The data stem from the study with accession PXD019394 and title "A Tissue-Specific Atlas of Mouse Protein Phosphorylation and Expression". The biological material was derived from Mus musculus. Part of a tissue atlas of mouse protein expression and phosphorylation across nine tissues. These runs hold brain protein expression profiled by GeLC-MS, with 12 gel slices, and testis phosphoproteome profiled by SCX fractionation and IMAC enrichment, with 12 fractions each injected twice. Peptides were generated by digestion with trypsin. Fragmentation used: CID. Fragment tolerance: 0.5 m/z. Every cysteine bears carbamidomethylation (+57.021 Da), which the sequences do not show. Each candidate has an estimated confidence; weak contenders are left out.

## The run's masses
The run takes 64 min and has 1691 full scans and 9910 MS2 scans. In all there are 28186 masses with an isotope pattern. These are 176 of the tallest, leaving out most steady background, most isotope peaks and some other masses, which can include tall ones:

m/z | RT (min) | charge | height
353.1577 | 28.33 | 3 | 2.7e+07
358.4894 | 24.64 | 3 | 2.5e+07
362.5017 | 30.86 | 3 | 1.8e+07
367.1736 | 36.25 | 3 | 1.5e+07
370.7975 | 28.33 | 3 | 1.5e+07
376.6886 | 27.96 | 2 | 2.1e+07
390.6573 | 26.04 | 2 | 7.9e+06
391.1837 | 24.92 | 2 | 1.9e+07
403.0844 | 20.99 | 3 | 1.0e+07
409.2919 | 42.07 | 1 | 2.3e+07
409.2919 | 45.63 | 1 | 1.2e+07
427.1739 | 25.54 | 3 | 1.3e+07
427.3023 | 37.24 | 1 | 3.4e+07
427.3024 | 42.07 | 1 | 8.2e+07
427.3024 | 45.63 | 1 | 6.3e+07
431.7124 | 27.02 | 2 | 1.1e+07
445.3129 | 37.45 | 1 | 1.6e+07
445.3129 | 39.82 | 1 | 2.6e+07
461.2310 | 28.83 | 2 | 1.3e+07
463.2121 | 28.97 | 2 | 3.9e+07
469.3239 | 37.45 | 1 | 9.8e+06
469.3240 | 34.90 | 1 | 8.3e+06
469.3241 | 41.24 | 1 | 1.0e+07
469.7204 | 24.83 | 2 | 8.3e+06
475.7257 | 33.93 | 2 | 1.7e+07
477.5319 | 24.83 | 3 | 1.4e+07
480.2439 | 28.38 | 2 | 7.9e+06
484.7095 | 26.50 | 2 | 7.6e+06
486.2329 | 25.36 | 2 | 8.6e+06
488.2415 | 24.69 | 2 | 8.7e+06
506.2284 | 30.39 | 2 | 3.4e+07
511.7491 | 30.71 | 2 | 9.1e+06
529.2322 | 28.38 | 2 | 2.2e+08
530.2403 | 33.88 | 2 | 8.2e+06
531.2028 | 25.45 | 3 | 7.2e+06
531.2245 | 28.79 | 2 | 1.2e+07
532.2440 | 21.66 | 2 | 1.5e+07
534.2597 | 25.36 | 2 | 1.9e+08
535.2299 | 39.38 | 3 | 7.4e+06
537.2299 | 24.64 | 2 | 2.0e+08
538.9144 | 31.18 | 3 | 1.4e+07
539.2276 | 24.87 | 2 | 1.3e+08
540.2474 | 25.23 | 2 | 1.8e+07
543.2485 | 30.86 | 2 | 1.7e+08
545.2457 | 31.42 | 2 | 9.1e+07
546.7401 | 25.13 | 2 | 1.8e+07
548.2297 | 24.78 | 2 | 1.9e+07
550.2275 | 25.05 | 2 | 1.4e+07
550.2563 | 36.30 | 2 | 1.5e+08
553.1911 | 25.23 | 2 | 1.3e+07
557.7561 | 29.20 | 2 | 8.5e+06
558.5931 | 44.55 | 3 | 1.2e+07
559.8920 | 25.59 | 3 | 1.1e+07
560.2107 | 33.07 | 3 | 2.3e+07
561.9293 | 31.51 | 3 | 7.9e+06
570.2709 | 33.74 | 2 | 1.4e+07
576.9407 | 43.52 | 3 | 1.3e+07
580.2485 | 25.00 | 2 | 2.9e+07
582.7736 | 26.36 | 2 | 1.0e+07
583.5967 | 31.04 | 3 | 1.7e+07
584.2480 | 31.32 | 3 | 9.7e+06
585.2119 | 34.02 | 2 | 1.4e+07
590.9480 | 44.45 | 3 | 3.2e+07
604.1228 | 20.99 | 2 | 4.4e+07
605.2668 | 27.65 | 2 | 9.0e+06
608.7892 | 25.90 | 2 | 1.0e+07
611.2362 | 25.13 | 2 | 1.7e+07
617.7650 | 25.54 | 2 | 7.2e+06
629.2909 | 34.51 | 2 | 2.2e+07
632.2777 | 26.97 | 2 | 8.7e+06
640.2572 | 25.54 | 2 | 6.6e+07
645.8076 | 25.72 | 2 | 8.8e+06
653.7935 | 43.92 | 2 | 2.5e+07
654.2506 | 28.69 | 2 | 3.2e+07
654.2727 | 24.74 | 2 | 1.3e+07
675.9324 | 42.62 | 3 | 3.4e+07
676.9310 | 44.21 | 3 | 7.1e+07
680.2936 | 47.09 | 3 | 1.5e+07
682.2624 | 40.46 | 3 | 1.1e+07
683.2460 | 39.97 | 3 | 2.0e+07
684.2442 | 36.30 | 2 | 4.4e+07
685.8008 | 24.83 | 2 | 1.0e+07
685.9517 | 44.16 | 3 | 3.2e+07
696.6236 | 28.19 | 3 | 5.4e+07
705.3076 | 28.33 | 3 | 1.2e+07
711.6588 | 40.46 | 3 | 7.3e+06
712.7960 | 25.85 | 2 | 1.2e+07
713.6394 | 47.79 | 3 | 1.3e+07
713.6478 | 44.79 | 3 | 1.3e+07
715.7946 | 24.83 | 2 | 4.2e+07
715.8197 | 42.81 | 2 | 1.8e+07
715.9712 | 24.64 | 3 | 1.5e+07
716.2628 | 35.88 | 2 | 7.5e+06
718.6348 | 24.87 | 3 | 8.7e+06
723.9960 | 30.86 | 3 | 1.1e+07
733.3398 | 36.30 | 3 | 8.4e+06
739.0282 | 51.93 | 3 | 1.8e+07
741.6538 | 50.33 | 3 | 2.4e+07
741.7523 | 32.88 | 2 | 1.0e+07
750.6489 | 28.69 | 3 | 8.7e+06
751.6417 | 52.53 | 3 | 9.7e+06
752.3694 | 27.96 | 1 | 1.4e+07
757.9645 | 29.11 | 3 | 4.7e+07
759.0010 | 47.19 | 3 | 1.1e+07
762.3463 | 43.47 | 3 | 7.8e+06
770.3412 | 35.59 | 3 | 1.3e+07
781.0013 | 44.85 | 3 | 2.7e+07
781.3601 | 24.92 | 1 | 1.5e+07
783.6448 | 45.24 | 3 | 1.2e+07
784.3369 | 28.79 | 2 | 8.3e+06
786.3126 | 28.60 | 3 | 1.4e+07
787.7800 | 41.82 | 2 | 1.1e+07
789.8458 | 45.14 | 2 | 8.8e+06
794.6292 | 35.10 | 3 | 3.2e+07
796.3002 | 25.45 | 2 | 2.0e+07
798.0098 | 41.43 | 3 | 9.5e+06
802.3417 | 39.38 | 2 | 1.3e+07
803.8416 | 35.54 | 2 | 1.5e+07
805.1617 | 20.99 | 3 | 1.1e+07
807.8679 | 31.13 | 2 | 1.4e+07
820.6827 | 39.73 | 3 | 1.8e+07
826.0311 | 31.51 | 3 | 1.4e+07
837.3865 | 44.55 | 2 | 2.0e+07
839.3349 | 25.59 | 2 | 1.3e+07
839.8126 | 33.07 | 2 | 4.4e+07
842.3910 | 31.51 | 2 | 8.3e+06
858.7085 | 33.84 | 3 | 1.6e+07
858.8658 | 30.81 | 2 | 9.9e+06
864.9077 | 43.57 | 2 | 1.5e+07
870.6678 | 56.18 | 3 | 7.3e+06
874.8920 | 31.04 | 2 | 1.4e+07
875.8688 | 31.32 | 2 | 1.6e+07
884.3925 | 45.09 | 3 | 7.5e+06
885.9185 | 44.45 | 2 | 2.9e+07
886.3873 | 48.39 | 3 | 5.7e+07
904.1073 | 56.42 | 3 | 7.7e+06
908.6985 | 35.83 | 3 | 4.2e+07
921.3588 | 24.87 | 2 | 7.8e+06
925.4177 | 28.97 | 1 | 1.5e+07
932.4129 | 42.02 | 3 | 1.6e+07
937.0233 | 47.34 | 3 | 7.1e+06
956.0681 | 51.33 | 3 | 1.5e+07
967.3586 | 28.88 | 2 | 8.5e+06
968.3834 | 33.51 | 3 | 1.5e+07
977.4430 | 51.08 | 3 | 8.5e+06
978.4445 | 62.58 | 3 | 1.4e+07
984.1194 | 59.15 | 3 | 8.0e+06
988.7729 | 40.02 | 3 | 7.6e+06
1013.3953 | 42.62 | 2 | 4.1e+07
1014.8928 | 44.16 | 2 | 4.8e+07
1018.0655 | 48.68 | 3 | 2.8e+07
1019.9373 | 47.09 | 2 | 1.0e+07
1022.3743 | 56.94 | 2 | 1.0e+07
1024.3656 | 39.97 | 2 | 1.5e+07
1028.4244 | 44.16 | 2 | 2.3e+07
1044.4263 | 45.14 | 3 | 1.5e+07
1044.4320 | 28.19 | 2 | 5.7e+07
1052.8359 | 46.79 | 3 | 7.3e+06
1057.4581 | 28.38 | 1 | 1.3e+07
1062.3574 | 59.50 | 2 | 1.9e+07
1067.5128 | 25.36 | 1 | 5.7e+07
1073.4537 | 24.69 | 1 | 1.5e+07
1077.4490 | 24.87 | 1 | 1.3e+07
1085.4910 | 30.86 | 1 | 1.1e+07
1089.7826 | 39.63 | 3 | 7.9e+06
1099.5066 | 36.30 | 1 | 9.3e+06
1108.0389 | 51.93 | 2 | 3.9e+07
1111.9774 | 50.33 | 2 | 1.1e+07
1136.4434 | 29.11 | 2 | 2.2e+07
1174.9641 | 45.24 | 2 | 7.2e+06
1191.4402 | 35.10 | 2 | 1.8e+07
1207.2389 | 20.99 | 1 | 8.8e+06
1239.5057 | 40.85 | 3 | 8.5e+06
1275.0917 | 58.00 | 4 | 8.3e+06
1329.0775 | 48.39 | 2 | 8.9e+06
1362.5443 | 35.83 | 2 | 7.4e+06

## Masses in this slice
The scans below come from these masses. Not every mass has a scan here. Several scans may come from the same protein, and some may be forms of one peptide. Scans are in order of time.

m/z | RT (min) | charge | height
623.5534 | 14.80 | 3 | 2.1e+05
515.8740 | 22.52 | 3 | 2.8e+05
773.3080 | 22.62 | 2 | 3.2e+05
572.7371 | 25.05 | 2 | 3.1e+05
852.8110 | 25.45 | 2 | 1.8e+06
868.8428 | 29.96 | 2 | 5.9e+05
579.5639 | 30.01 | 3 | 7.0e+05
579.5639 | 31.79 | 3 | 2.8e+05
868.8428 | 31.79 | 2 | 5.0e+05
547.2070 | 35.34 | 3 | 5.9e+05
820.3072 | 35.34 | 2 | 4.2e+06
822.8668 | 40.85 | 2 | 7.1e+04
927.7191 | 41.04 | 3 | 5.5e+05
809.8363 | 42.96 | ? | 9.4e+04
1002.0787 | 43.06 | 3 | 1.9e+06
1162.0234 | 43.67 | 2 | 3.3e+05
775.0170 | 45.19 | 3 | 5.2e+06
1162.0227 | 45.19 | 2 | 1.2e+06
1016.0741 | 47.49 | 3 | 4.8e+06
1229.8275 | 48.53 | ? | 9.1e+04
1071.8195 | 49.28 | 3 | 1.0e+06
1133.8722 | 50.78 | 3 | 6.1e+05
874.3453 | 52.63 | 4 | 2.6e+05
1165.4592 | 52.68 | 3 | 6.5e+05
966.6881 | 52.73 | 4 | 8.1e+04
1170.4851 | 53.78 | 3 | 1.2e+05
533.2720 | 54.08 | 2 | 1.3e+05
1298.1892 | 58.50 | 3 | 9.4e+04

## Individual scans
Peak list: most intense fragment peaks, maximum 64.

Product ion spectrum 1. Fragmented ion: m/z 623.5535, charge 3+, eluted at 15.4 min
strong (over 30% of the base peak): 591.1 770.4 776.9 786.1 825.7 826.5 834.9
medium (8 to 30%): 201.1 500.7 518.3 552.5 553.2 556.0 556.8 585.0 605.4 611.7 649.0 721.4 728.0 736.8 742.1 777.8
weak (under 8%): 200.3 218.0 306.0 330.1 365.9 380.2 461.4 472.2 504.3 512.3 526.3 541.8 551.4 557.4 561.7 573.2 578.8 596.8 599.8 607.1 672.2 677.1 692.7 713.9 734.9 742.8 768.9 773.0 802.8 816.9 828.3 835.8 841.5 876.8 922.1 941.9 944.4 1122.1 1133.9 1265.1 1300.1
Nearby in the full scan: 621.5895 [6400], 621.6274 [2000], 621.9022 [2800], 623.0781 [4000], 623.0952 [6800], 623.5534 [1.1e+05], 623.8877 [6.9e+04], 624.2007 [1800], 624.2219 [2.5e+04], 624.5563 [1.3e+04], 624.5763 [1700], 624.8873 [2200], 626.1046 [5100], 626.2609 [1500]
Ions assigned: 201.1 b(2)+ | 330.1 b(3)+ | 365.9 y(7)-H3PO4++ | 461.4 y(4)+ | 500.7 y(9)++ | 512.3 b(10)-H2O++ | 573.2 b(6)+ | 591.1 precursor-H3PO4+++ | 599.8 y(11)-H3PO4++ | 649.0 y(11)++ | 692.7 y(13)-H3PO4++ | 721.4 y(14)-H3PO4++ | 742.1 y(13)++ | 768.9 b(14)++ | 770.4 y(14)++ | 786.1 y(15)-H3PO4++ | 826.5 b(15)++ | 834.9 y(15)++
ID: AEEGGES[Phospho]EGDAS[Phospho]EKDAK
Estimated confidence: 0.99

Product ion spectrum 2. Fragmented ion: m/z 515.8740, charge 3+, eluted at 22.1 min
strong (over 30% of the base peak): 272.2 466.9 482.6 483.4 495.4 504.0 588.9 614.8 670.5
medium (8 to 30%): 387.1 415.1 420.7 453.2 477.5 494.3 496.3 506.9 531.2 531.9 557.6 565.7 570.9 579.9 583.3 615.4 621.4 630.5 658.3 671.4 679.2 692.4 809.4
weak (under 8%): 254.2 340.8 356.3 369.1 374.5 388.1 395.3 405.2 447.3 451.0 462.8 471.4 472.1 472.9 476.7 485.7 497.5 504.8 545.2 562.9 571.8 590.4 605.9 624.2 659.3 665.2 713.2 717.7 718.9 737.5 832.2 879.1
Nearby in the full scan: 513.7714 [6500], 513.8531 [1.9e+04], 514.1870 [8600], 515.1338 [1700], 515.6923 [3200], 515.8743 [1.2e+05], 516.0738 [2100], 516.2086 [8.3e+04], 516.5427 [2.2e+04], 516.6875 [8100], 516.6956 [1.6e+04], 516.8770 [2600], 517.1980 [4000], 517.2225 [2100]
Ions assigned: 272.2 y(2)+ | 356.3 b(7)-H3PO4++ | 387.1 b(4)-H3PO4+ | 405.2 b(7)++ | 476.7 b(10)-H3PO4++ | 483.4 precursor-H3PO4+++ | 531.2 y(10)++ | 583.3 y(5)+ | 588.9 b(12)-H3PO4++ | 614.8 y(11)++ | 630.5 y(12)-H3PO4++ | 679.2 y(12)++ | 737.5 y(7)+ | 809.4 b(7)+
ID: TSES[Phospho]PARGPSGS[Phospho]PR
Estimated confidence: 0.98

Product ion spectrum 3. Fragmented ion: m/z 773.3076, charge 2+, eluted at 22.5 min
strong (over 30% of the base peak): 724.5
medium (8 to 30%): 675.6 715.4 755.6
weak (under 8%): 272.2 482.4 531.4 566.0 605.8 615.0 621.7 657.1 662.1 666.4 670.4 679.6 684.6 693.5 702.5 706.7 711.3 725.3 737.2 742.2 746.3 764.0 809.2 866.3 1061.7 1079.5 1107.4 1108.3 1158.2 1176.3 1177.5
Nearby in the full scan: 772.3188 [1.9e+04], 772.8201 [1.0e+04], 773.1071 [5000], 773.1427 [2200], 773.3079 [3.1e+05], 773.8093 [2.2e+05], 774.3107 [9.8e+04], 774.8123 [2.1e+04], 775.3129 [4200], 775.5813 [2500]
Same neutral mass as scan 2, in a different charge state and at about the same time. Shared peaks include that scan's b(7)+, y(2)+, y(7)+ and y(10)++.
Ions assigned: 272.2 y(2)+ | 531.4 y(10)++ | 670.4 y(12)-H2O++ | 711.3 b(7)-H3PO4+ | 724.5 precursor-H3PO4++ | 737.2 y(7)+ | 809.2 b(7)+ | 1107.4 b(11)+ | 1108.3 b(11)+ isotope | 1176.3 b(12)-H3PO4+ | 1177.5 b(12)-H3PO4+ isotope
ID: TSES[Phospho]PARGPSGS[Phospho]PR
Estimated confidence: 0.90

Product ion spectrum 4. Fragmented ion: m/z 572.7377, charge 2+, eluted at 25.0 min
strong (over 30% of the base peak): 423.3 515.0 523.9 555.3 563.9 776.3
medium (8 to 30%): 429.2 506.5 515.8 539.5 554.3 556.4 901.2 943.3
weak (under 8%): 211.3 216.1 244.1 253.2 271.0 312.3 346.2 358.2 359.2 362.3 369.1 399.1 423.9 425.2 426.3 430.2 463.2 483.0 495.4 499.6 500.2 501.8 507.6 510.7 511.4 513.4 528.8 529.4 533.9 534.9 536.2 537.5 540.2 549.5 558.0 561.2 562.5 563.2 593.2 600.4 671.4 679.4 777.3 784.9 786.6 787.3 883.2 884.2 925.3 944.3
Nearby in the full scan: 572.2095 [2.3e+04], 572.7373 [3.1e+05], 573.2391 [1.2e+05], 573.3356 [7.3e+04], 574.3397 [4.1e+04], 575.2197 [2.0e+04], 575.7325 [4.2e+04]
Ions assigned: 244.1 y(2)+ | 271.0 b(3)-H3PO4+ | 358.2 y(3)+ | 369.1 b(3)+ | 423.3 y(8)-H3PO4++ | 429.2 y(4)+ | 523.9 precursor-H3PO4++ | 563.9 precursor-H2O++ | 776.3 y(7)+ | 777.3 y(7)+ isotope | 787.3 b(7)+ | 883.2 b(8)-H2O+ | 884.2 b(8)-NH3+ | 901.2 b(8)+ | 925.3 y(8)-H2O+ | 943.3 y(8)+ | 944.3 y(8)+ isotope
ID: NSS[Phospho]PSYANPK
Estimated confidence: 0.98

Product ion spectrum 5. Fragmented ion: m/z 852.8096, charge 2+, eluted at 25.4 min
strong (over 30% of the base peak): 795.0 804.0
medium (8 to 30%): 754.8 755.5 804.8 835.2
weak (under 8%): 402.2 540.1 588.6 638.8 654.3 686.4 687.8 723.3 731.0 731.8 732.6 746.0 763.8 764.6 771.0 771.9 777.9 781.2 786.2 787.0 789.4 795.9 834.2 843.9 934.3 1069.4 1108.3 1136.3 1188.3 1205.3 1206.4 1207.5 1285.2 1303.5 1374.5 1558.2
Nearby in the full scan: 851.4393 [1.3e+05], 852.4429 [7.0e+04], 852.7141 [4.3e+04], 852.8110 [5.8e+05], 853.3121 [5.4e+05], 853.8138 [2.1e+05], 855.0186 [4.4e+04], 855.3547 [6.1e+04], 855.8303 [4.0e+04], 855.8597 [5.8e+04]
Ions assigned: 687.8 y(12)++ | 731.0 b(15)-H3PO4++ | 731.8 y(14)-H3PO4++ | 781.2 y(14)++ | 804.0 precursor-H3PO4++ | 843.9 precursor-H2O++ | 934.3 y(8)+
ID: GSGEAS[Phospho]SDSIDHS[Phospho]PAK
Estimated confidence: 0.50
Alternatives: GSGEAS[Phospho]SDS[Phospho]IDHSPAK (0.20); GSGEASS[Phospho]DSIDHS[Phospho]PAK (0.15)
The peaks do not settle the modification site.

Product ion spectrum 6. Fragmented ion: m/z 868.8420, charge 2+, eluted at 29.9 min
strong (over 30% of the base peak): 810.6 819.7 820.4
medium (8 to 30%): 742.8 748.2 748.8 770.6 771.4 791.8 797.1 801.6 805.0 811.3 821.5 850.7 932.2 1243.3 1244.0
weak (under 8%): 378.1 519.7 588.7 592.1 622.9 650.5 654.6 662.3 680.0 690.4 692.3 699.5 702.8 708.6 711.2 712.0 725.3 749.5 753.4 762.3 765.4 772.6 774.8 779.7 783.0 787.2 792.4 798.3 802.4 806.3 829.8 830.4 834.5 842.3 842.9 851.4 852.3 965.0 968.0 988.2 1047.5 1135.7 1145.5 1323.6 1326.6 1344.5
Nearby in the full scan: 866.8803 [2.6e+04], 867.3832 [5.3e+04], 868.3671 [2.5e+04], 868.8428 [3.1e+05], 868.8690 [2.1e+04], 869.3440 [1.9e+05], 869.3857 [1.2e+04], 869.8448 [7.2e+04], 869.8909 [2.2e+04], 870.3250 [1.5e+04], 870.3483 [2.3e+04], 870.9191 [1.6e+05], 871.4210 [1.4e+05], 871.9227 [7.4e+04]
Ions assigned: 592.1 b(7)-H3PO4+ | 742.8 y(13)-H3PO4++ | 748.2 y(12)++ | 787.2 b(8)-H2O+ | 791.8 y(13)++ | 805.0 b(8)+ | 819.7 precursor-H3PO4++ | 932.2 y(7)+ | 1145.5 y(10)-H3PO4+ | 1243.3 y(10)+ | 1326.6 y(11)-H3PO4+
ID: GPSAT[Phospho]PVDCS[Phospho]LCGKK
Estimated confidence: 0.85
Alternatives: GPS[Phospho]ATPVDCS[Phospho]LCGKK (0.10)
The peaks do not settle the modification site.

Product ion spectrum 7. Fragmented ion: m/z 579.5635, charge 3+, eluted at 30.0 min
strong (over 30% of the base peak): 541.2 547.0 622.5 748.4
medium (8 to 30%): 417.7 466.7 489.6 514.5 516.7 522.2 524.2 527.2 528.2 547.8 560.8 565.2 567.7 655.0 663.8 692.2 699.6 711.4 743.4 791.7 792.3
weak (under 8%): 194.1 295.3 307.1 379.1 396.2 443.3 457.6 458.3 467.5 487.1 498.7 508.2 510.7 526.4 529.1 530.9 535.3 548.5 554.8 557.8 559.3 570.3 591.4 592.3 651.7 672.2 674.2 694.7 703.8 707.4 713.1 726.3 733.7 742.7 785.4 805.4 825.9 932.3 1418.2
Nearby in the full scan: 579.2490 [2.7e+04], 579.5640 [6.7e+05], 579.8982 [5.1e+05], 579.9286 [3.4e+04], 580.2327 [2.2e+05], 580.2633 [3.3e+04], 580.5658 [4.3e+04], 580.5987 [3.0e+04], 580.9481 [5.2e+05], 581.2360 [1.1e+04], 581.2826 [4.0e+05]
Same neutral mass as scan 6, in a different charge state and at about the same time. Recurring here: scan 6's b(8)+, y(7)+ and y(12)++.
Ions assigned: 396.2 b(5)-H3PO4+ | 417.7 y(7)-H3PO4++ | 466.7 y(7)++ | 524.2 y(8)++ | 528.2 y(13)+++ or y(14)-H3PO4+++ | 547.0 precursor-H3PO4+++ | 557.8 b(10)-H2O++ | 560.8 y(14)+++ | 565.2 y(9)-NH3++ or y(9)-H2O++ | 592.3 b(7)-H3PO4+ | 622.5 y(10)++ | 663.8 y(11)-H3PO4++ | 672.2 b(7)-H2O+ | 699.6 y(12)-H3PO4++ | 707.4 b(8)-H3PO4+ | 713.1 y(11)++ | 748.4 y(12)++ | 792.3 y(13)++ | 805.4 b(8)+ | 932.3 y(7)+
ID: GPSAT[Phospho]PVDCS[Phospho]LCGKK
Estimated confidence: 0.99

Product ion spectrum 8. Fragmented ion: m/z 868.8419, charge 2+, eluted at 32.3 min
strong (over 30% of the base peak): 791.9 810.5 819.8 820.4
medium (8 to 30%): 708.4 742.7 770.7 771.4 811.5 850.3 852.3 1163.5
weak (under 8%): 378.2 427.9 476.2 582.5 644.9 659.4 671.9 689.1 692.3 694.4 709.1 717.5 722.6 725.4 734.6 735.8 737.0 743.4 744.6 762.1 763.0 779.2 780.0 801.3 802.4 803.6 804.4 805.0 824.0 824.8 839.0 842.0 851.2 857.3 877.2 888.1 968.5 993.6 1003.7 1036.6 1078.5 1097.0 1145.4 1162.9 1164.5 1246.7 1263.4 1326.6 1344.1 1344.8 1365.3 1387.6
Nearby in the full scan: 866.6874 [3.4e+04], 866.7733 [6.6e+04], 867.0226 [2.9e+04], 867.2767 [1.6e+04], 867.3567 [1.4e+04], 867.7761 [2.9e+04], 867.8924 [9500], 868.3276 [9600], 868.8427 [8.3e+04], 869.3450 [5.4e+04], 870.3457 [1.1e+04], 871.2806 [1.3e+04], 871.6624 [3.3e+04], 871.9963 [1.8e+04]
Ions assigned: 476.2 b(5)-H3PO4+ | 659.4 y(12)-H3PO4++ | 708.4 y(12)++ | 742.7 y(13)-H3PO4++ | 791.9 y(13)++ | 819.8 precursor-H3PO4++ | 852.3 y(7)+ | 1163.5 y(10)+ | 1164.5 y(10)+ isotope | 1246.7 y(11)-H3PO4+ | 1326.6 y(11)-H2O+ | 1344.8 y(11)+ | 1387.6 b(12)-H2O+
ID: GPS[Phospho]AT[Phospho]PVDCSLCGKK
Estimated confidence: 0.99

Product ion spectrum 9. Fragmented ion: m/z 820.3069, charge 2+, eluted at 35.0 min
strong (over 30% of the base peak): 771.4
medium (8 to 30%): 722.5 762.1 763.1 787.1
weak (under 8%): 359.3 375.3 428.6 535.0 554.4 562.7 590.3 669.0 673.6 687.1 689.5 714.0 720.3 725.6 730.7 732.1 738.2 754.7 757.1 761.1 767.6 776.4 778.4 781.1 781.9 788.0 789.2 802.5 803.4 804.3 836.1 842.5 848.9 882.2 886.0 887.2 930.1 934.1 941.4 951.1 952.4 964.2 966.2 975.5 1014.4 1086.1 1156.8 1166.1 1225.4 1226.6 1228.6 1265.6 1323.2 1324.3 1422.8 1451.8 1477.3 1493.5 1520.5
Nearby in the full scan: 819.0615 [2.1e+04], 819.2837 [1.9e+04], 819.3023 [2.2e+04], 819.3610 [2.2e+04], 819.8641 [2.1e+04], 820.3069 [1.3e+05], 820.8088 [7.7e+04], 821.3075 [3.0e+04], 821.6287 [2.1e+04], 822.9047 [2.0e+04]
Ions assigned: 689.5 y(6)+ | 714.0 y(12)-H3PO4++ | 738.2 b(6)-H3PO4+ | 763.1 y(12)++ | 771.4 precursor-H3PO4++ | 804.3 y(7)+ | 836.1 b(6)+ | 1225.4 b(10)-H3PO4+ | 1226.6 b(10)-H3PO4+ isotope | 1493.5 b(12)+
ID: DRS[Phospho]DS[Phospho]DDQMLVAK
Estimated confidence: 0.99

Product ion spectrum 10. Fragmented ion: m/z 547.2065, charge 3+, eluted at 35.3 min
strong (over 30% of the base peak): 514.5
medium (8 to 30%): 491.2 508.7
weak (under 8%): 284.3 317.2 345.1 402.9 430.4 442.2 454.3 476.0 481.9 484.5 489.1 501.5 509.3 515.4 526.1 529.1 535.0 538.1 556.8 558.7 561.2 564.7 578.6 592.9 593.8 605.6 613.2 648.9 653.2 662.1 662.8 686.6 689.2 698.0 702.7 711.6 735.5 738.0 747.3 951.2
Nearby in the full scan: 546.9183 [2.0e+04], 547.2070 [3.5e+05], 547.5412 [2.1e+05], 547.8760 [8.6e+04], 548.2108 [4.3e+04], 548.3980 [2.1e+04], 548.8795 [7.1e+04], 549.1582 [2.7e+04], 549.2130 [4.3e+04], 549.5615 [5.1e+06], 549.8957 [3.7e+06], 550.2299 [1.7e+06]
Ions assigned: 317.2 y(3)+ | 430.4 y(4)+ | 476.0 b(7)++ | 491.2 b(8)-H3PO4++ | 508.7 y(12)+++ | 514.5 precursor-H3PO4+++ | 526.1 a(4)+ | 556.8 b(9)-H3PO4++ | 561.2 y(5)+ | 605.6 b(9)++ | 613.2 b(10)-H3PO4++ | 689.2 y(6)+ | 711.6 b(11)++
ID: DRS[Phospho]DS[Phospho]DDQMLVAK
Estimated confidence: 0.99

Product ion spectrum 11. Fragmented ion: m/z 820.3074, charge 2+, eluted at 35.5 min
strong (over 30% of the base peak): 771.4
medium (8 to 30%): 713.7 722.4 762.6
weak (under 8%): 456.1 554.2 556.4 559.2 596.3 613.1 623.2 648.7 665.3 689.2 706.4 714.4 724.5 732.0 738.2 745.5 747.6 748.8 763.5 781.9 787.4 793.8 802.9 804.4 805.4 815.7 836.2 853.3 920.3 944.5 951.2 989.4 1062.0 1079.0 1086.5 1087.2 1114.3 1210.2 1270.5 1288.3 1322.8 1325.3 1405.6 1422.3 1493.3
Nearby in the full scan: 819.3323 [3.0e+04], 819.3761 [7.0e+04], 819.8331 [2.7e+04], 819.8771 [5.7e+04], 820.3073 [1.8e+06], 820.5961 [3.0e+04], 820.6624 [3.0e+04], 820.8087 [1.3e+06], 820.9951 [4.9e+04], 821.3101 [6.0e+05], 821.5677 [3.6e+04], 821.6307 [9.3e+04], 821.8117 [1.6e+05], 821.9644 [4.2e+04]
Same precursor as scan 9. Shared peaks include scan 9's b(6)+, y(7)+ and y(12)++.
Ions assigned: 456.1 b(4)-H3PO4+ | 613.1 b(10)-H3PO4++ | 623.2 b(5)-H3PO4+ | 713.7 y(12)-H3PO4++ | 738.2 b(6)-H3PO4+ | 762.6 y(12)++ | 771.4 precursor-H3PO4++ | 787.4 y(7)-NH3+ | 804.4 y(7)+ | 805.4 y(7)+ isotope | 836.2 b(6)+ | 853.3 b(7)-H3PO4+ | 951.2 b(7)+ | 1086.5 y(9)+ | 1210.2 b(9)+ | 1270.5 y(11)-H3PO4+ | 1422.3 b(11)+
ID: DRS[Phospho]DS[Phospho]DDQMLVAK
Estimated confidence: 0.99

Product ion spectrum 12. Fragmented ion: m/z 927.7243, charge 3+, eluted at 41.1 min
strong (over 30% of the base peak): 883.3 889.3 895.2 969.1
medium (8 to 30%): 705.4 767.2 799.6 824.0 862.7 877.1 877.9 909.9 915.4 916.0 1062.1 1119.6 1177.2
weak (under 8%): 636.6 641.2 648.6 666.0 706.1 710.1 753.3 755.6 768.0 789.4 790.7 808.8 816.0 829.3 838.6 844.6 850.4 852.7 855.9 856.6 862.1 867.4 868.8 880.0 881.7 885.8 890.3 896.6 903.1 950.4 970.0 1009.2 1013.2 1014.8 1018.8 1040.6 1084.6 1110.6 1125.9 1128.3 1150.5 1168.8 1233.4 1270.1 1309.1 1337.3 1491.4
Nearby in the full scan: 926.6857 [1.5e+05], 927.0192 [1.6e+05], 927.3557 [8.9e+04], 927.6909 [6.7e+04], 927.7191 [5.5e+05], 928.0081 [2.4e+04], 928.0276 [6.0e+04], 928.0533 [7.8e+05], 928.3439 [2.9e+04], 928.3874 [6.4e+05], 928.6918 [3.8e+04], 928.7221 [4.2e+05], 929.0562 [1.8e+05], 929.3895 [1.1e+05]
Ions assigned: 705.4 y(12)++ | 753.3 y(6)+ | 789.4 y(14)-H3PO4++ | 838.6 y(14)++ | 895.2 precursor-H3PO4+++ | 969.1 y(17)++ | 1062.1 y(19)++ | 1119.6 y(20)++ | 1177.2 y(21)++
ID: EDALDDSVSSSS[Phospho]VHAS[Phospho]PLASS[Phospho]PVRK
Estimated confidence: 0.60
Alternatives: EDALDDSVSSSS[Phospho]VHAS[Phospho]PLAS[Phospho]SPVRK (0.05); EDALDDSVSSS[Phospho]SVHAS[Phospho]PLASS[Phospho]PVRK (0.05); EDALDDSVSSSS[Phospho]VHASPLAS[Phospho]S[Phospho]PVRK (0.05)
The peaks do not settle the modification site.

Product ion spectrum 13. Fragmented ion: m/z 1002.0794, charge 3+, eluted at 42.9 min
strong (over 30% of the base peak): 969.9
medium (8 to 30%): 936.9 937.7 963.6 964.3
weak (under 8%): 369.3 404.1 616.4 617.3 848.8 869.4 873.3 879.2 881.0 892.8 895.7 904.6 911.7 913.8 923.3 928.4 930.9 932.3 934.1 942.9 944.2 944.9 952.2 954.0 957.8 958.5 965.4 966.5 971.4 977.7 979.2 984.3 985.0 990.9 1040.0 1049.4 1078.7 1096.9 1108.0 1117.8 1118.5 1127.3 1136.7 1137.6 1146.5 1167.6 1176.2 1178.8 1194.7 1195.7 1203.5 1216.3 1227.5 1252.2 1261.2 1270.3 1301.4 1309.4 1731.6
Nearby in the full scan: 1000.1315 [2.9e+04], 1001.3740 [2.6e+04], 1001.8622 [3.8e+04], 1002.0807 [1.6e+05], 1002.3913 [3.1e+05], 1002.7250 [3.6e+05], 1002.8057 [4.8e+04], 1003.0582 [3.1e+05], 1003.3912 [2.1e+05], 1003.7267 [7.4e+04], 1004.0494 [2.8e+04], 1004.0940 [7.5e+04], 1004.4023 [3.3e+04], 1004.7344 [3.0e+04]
Ions assigned: 616.4 y(6)+ | 617.3 y(6)+ isotope | 934.1 y(17)-H3PO4++ | 963.6 b(16)++ | 969.9 precursor-H3PO4+++ | 971.4 b(17)-H3PO4++ | 1176.2 y(20)++ | 1194.7 b(21)-H3PO4++ | 1252.2 b(22)-H3PO4++ | 1731.6 b(15)-H3PO4+
ID: S[Phospho]SGLQTPECLS[Phospho]REGS[Phospho]PIPHDPDLGSK
Estimated confidence: 0.25
Alternatives: S[Phospho]SGLQT[Phospho]PECLSREGS[Phospho]PIPHDPDLGSK (0.15); SS[Phospho]GLQTPECLS[Phospho]REGS[Phospho]PIPHDPDLGSK (0.15); SSGLQT[Phospho]PECLS[Phospho]REGS[Phospho]PIPHDPDLGSK (0.10)
The peaks do not settle the modification site.

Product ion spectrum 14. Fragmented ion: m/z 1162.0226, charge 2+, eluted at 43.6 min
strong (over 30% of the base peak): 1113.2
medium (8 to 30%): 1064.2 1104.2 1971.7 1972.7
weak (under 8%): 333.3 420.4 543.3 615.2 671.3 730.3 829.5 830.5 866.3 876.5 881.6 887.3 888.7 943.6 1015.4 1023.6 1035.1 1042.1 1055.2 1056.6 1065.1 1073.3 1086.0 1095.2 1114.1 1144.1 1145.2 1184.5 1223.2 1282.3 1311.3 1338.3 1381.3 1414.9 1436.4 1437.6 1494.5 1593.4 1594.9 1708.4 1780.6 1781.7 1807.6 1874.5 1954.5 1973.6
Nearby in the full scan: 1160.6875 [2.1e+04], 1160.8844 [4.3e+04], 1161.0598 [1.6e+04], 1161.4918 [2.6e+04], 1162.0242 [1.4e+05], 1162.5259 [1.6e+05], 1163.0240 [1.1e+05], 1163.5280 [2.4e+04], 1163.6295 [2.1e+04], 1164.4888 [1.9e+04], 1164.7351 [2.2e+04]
Ions assigned: -
ID: unassigned

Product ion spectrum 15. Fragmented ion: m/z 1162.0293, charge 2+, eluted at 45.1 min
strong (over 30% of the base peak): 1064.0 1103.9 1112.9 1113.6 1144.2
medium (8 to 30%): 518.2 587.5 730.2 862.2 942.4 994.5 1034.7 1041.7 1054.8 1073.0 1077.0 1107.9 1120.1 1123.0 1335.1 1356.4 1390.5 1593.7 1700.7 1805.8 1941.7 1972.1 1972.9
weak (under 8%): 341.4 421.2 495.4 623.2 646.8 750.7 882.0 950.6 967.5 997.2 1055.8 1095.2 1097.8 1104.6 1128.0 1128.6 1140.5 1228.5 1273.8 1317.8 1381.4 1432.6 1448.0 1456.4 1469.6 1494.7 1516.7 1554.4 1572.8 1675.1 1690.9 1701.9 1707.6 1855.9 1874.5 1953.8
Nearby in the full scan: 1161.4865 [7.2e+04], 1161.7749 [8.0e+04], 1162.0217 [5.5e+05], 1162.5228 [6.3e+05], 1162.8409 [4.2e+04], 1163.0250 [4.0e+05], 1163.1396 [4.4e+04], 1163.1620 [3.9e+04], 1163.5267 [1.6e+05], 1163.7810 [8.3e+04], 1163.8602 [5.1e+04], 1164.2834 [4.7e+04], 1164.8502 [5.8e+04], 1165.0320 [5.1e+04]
Ions assigned: 421.2 y(3)-H2O+ | 518.2 b(4)+ | 623.2 y(5)+ | 730.2 b(6)+ | 862.2 y(7)-H2O+ | 942.4 b(8)+ | 967.5 y(8)+ | 1041.7 b(9)+ | 1112.9 precursor-H3PO4++ | 1356.4 b(12)+ | 1381.4 y(12)+ | 1494.7 y(13)+ | 1572.8 b(14)+ | 1593.7 y(14)+ | 1690.9 y(15)-H2O+ | 1700.7 b(15)+ | 1805.8 y(16)+ | 1953.8 b(18)-H3PO4+ | 1972.1 y(18)-H3PO4+
ID: RPPS[Phospho]PDVIVLSDSEQPSS[Phospho]PR
Estimated confidence: 0.85
Alternatives: RPPS[Phospho]PDVIVLSDSEQPS[Phospho]SPR (0.15)
The peaks do not settle the modification site.

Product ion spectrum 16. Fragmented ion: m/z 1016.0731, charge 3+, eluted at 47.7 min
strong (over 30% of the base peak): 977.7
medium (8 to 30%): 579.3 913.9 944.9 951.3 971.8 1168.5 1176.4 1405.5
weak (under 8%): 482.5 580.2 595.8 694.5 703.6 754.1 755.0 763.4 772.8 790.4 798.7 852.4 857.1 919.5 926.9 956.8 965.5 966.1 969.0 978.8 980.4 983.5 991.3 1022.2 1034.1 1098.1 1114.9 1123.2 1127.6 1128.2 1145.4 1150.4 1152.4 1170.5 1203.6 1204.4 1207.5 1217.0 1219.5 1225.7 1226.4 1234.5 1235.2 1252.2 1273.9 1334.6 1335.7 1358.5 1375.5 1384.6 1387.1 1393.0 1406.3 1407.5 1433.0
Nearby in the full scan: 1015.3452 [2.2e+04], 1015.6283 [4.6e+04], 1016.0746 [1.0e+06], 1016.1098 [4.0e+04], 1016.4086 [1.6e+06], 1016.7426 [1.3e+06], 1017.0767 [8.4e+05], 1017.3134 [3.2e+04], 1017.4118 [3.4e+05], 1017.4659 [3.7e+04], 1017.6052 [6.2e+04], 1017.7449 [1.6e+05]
Ions assigned: 579.3 y(5)+ | 580.2 y(5)+ isotope | 852.4 y(7)+ | 980.4 y(8)+ | 1170.5 y(19)++ | 1204.4 b(10)-NH3+ | 1334.6 b(11)+ | 1335.7 b(11)+ isotope | 1405.5 b(12)+ | 1406.3 b(12)+ isotope
ID: MESTEENEDRLATS[Phospho]S[Phospho]PEQSWPSTFK
Estimated confidence: 0.60
Alternatives: MESTEENEDRLAT[Phospho]SS[Phospho]PEQSWPSTFK (0.20); MESTEENEDRLAT[Phospho]S[Phospho]SPEQSWPSTFK (0.05)
The peaks do not settle the modification site.

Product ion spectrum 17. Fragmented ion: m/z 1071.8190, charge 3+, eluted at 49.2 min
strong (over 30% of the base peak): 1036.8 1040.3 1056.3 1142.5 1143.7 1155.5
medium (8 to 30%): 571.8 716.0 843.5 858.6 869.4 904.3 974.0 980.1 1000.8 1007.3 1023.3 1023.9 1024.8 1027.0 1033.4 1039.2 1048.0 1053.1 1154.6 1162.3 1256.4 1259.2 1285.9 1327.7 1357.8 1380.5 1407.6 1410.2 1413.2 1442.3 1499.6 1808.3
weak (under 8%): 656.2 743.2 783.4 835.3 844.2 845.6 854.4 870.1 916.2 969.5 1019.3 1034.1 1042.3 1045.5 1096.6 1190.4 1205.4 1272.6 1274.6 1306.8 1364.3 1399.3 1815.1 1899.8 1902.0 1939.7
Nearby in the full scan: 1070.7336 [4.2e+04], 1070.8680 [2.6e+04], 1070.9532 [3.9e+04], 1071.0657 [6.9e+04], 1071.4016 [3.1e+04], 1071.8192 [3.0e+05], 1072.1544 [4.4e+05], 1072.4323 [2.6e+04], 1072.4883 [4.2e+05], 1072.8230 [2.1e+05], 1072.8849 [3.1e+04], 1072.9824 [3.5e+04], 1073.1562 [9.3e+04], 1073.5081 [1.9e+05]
Ions assigned: 571.8 y(10)++ | 835.3 y(7)+ | 904.3 b(8)+ | 980.1 b(17)++ | 1027.0 y(18)++ | 1033.4 b(9)+ | 1036.8 b(18)++ | 1045.5 y(9)+ | 1142.5 y(10)+ | 1155.5 y(20)++ | 1162.3 b(10)+ | 1205.4 y(21)++ | 1407.6 y(24)++ | 1410.2 b(25)-H2O++
ID: EAEACPFVEEPDQAQEQLPPLEEEATEK
Estimated confidence: 0.90

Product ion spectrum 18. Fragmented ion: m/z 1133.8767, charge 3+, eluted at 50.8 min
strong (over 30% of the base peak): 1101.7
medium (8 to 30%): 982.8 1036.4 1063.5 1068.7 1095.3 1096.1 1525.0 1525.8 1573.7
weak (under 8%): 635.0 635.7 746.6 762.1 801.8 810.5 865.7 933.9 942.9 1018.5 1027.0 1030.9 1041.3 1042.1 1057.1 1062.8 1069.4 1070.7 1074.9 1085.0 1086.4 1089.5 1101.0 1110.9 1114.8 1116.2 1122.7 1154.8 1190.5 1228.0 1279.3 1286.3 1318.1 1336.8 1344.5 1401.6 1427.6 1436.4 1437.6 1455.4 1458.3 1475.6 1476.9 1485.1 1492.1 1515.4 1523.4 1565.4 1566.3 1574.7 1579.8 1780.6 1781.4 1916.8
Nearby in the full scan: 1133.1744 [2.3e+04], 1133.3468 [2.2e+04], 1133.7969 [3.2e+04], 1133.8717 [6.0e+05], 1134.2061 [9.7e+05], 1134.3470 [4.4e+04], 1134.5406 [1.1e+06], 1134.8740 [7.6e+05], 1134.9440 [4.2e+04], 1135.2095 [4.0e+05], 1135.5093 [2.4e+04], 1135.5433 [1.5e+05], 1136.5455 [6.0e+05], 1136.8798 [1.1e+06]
Ions assigned: 635.0 y(12)++ | 810.5 y(15)++ | 933.9 b(17)-H3PO4++ | 982.8 b(17)++ | 1030.9 y(19)-H3PO4++ | 1101.7 precursor-H3PO4+++ | 1279.3 b(23)-H3PO4++ | 1286.3 y(23)++ | 1344.5 y(25)-H3PO4++ | 1525.0 y(28)-H3PO4++ or y(27)++ | 1573.7 y(28)++ | 1780.6 b(15)+
ID: RPPS[Phospho]PDVIVLSDS[Phospho]EQPSS[Phospho]PRVNGLTTVALK
Estimated confidence: 0.25
Alternatives: RPPS[Phospho]PDVIVLS[Phospho]DSEQPSS[Phospho]PRVNGLTTVALK (0.20)
The peaks do not settle the modification site.

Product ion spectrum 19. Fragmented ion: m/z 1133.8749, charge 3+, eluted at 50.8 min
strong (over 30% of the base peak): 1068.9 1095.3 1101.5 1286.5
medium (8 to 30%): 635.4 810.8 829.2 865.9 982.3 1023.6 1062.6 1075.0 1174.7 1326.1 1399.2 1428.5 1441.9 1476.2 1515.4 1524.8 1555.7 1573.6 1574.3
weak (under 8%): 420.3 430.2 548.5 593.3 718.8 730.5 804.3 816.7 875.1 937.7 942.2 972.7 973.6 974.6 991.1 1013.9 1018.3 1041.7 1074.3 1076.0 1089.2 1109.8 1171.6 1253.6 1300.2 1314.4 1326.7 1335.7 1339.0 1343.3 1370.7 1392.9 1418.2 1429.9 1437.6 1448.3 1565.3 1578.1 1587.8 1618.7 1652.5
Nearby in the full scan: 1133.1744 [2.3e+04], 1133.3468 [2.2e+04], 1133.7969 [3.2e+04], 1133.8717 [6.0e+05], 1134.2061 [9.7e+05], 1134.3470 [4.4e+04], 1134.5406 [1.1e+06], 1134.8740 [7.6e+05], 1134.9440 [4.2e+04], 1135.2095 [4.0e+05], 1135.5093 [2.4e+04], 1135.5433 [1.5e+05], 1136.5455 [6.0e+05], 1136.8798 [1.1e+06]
Ions assigned: 420.3 b(4)-H3PO4+ | 430.2 y(4)+ | 730.5 b(6)+ | 810.8 y(15)++ | 829.2 b(7)+ | 865.9 y(16)-H2O++ or y(16)-NH3++ | 982.3 y(18)++ | 1023.6 b(9)-H2O+ | 1101.5 precursor-H3PO4+++ | 1286.5 y(23)++ | 1392.9 y(26)-H3PO4++ | 1441.9 y(26)++ | 1476.2 y(27)-H3PO4++ | 1524.8 y(28)-H3PO4++ | 1573.6 y(29)-H3PO4++ or y(28)++
ID: RPPS[Phospho]PDVIVLS[Phospho]DSEQPSS[Phospho]PRVNGLTTVALK
Estimated confidence: 0.25
Alternatives: RPPS[Phospho]PDVIVLS[Phospho]DSEQPSSPRVNGLTT[Phospho]VALK (0.10); RPPS[Phospho]PDVIVLS[Phospho]DSEQPS[Phospho]SPRVNGLTTVALK (0.10); RPPS[Phospho]PDVIVLS[Phospho]DSEQPSSPRVNGLT[Phospho]TVALK (0.10)
The peaks do not settle the modification site.

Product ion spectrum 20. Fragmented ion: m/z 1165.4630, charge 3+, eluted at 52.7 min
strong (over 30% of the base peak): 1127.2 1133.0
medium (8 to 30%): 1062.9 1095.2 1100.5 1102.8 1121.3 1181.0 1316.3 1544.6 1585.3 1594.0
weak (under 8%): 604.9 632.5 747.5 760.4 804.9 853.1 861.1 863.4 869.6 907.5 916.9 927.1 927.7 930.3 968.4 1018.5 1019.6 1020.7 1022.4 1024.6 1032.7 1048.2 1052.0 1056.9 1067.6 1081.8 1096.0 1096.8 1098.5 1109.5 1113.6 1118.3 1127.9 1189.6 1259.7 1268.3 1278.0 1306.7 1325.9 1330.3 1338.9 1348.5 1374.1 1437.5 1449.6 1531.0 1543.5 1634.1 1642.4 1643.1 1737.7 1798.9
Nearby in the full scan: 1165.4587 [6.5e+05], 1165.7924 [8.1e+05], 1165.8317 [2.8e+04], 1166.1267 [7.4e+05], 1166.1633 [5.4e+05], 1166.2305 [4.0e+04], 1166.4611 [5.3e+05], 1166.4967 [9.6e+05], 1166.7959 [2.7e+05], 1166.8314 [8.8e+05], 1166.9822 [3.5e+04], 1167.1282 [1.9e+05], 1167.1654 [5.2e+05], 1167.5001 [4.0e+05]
Ions assigned: 632.5 y(5)+ | 760.4 y(6)+ | 804.9 y(14)++ | 863.4 b(7)+ | 869.6 y(15)++ | 907.5 y(7)+ | 927.1 y(16)++ | 968.4 y(17)-H3PO4++ | 1019.6 b(9)+ | 1020.7 b(9)+ isotope | 1022.4 y(8)+ | 1062.9 y(27)-H3PO4+++ or y(26)+++ | 1095.2 b(19)-H3PO4++ | 1109.5 y(19)-H3PO4++ | 1133.0 precursor-H3PO4+++ | 1189.6 y(20)-H3PO4++ | 1316.3 y(22)++ | 1544.6 b(13)-H3PO4+ | 1585.3 y(26)-H2O++ | 1594.0 y(26)++ or y(27)-H3PO4++ | 1737.7 y(15)+
ID: LPPTFFCGVCS[Phospho]DT[Phospho]DEDNGNGEDFQSELRK
Estimated confidence: 0.98

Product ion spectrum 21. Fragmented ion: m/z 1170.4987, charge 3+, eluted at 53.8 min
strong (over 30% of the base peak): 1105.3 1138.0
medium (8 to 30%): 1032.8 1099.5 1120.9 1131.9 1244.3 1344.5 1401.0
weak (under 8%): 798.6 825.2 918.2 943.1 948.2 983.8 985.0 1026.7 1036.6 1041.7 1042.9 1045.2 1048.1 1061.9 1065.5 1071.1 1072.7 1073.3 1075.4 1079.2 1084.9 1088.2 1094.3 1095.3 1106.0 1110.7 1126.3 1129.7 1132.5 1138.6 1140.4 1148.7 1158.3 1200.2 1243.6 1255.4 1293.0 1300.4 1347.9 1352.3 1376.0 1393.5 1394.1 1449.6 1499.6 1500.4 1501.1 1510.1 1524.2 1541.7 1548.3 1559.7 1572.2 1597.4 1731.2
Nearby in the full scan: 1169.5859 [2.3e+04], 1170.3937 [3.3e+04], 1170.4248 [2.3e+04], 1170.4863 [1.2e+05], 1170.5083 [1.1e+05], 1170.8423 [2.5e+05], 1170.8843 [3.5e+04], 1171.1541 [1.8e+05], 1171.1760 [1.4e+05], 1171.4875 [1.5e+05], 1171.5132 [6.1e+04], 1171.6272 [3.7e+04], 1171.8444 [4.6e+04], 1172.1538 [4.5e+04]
Ions assigned: -
ID: unknown

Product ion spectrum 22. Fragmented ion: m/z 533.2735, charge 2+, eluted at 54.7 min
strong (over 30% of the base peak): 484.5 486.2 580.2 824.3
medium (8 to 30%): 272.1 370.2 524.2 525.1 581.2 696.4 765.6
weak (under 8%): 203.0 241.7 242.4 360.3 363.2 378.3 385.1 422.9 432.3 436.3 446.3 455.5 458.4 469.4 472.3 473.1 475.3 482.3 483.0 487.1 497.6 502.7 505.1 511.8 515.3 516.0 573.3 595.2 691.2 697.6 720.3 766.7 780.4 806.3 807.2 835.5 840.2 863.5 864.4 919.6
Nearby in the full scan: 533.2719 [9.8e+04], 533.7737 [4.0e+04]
Ions assigned: 203.0 y(2)+ | 272.1 y(3)-H3PO4+ | 370.2 y(3)+ | 385.1 y(4)-H3PO4+ | 482.3 y(5)-H3PO4+ | 483.0 y(4)+ | 484.5 precursor-H3PO4++ | 486.2 b(4)+ | 487.1 b(4)+ isotope | 524.2 precursor-H2O++ | 580.2 y(5)+ | 581.2 y(5)+ isotope | 696.4 b(6)+ | 697.6 b(6)+ isotope | 765.6 b(7)-H3PO4+ | 766.7 b(7)-H3PO4+ isotope | 824.3 y(7)+ | 863.5 b(7)+ | 864.4 b(7)+ isotope
ID: KLPFPLS[Phospho]PS
Estimated confidence: 0.99

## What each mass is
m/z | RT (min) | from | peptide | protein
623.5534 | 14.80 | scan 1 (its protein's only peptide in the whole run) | AEEGGES[Phospho]EGDAS[Phospho]EKDAK | Htatsf1 (rests on one peptide)
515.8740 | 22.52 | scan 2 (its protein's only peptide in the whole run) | TSES[Phospho]PARGPSGS[Phospho]PR | Dync1li2 (rests on one peptide)
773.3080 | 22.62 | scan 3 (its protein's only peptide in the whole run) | TSES[Phospho]PARGPSGS[Phospho]PR | Dync1li2 (rests on one peptide)
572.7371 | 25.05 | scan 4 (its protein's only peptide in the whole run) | NSS[Phospho]PSYANPK | Rftn2 (rests on one peptide)
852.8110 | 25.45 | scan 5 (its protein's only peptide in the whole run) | GSGEAS[Phospho]SDSIDHS[Phospho]PAK (uncertain) | Suv39h2, if the peptide is right (rests on one peptide)
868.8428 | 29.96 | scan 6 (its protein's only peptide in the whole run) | GPSAT[Phospho]PVDCS[Phospho]LCGKK (site uncertain) | Spdya (rests on one peptide)
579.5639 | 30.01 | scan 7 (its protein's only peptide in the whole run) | GPSAT[Phospho]PVDCS[Phospho]LCGKK | Spdya (rests on one peptide)
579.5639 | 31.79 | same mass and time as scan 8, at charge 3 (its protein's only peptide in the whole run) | GPS[Phospho]AT[Phospho]PVDCSLCGKK | Spdya (rests on one peptide)
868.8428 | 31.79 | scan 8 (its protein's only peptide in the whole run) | GPS[Phospho]AT[Phospho]PVDCSLCGKK | Spdya (rests on one peptide)
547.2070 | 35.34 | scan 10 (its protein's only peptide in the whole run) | DRS[Phospho]DS[Phospho]DDQMLVAK | Gpatch2 (rests on one peptide)
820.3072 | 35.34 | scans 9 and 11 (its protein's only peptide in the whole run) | DRS[Phospho]DS[Phospho]DDQMLVAK | Gpatch2 (rests on one peptide)
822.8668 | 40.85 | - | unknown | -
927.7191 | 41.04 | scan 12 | EDALDDSVSSSS[Phospho]VHAS[Phospho]PLASS[Phospho]PVRK (uncertain) | Ranbp2, if the peptide is right
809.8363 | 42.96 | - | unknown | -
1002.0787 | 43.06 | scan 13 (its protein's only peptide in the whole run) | S[Phospho]SGLQTPECLS[Phospho]REGS[Phospho]PIPHDPDLGSK (only a guess) | Foxk1, if the peptide is right (rests on one peptide)
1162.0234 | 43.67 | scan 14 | unknown | -
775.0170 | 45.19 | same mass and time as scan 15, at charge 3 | RPPS[Phospho]PDVIVLSDSEQPSS[Phospho]PR (site uncertain) | Gatad2a
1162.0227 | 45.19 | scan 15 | RPPS[Phospho]PDVIVLSDSEQPSS[Phospho]PR (site uncertain) | Gatad2a
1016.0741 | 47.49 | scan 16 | MESTEENEDRLATS[Phospho]S[Phospho]PEQSWPSTFK (site uncertain) | Pml
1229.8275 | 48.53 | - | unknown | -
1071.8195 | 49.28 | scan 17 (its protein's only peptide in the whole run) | EAEACPFVEEPDQAQEQLPPLEEEATEK | Hdgfl1 (rests on one peptide)
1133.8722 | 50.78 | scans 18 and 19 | RPPS[Phospho]PDVIVLSDS[Phospho]EQPSS[Phospho]PRVNGLTTVALK (only a guess) | Gatad2a, if the peptide is right
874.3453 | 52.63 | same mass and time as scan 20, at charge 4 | LPPTFFCGVCS[Phospho]DT[Phospho]DEDNGNGEDFQSELRK | Ranbp2
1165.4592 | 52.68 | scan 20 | LPPTFFCGVCS[Phospho]DT[Phospho]DEDNGNGEDFQSELRK | Ranbp2
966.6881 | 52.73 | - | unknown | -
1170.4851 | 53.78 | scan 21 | unknown | -
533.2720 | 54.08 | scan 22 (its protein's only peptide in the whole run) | KLPFPLS[Phospho]PS | Hyls1 (rests on one peptide)
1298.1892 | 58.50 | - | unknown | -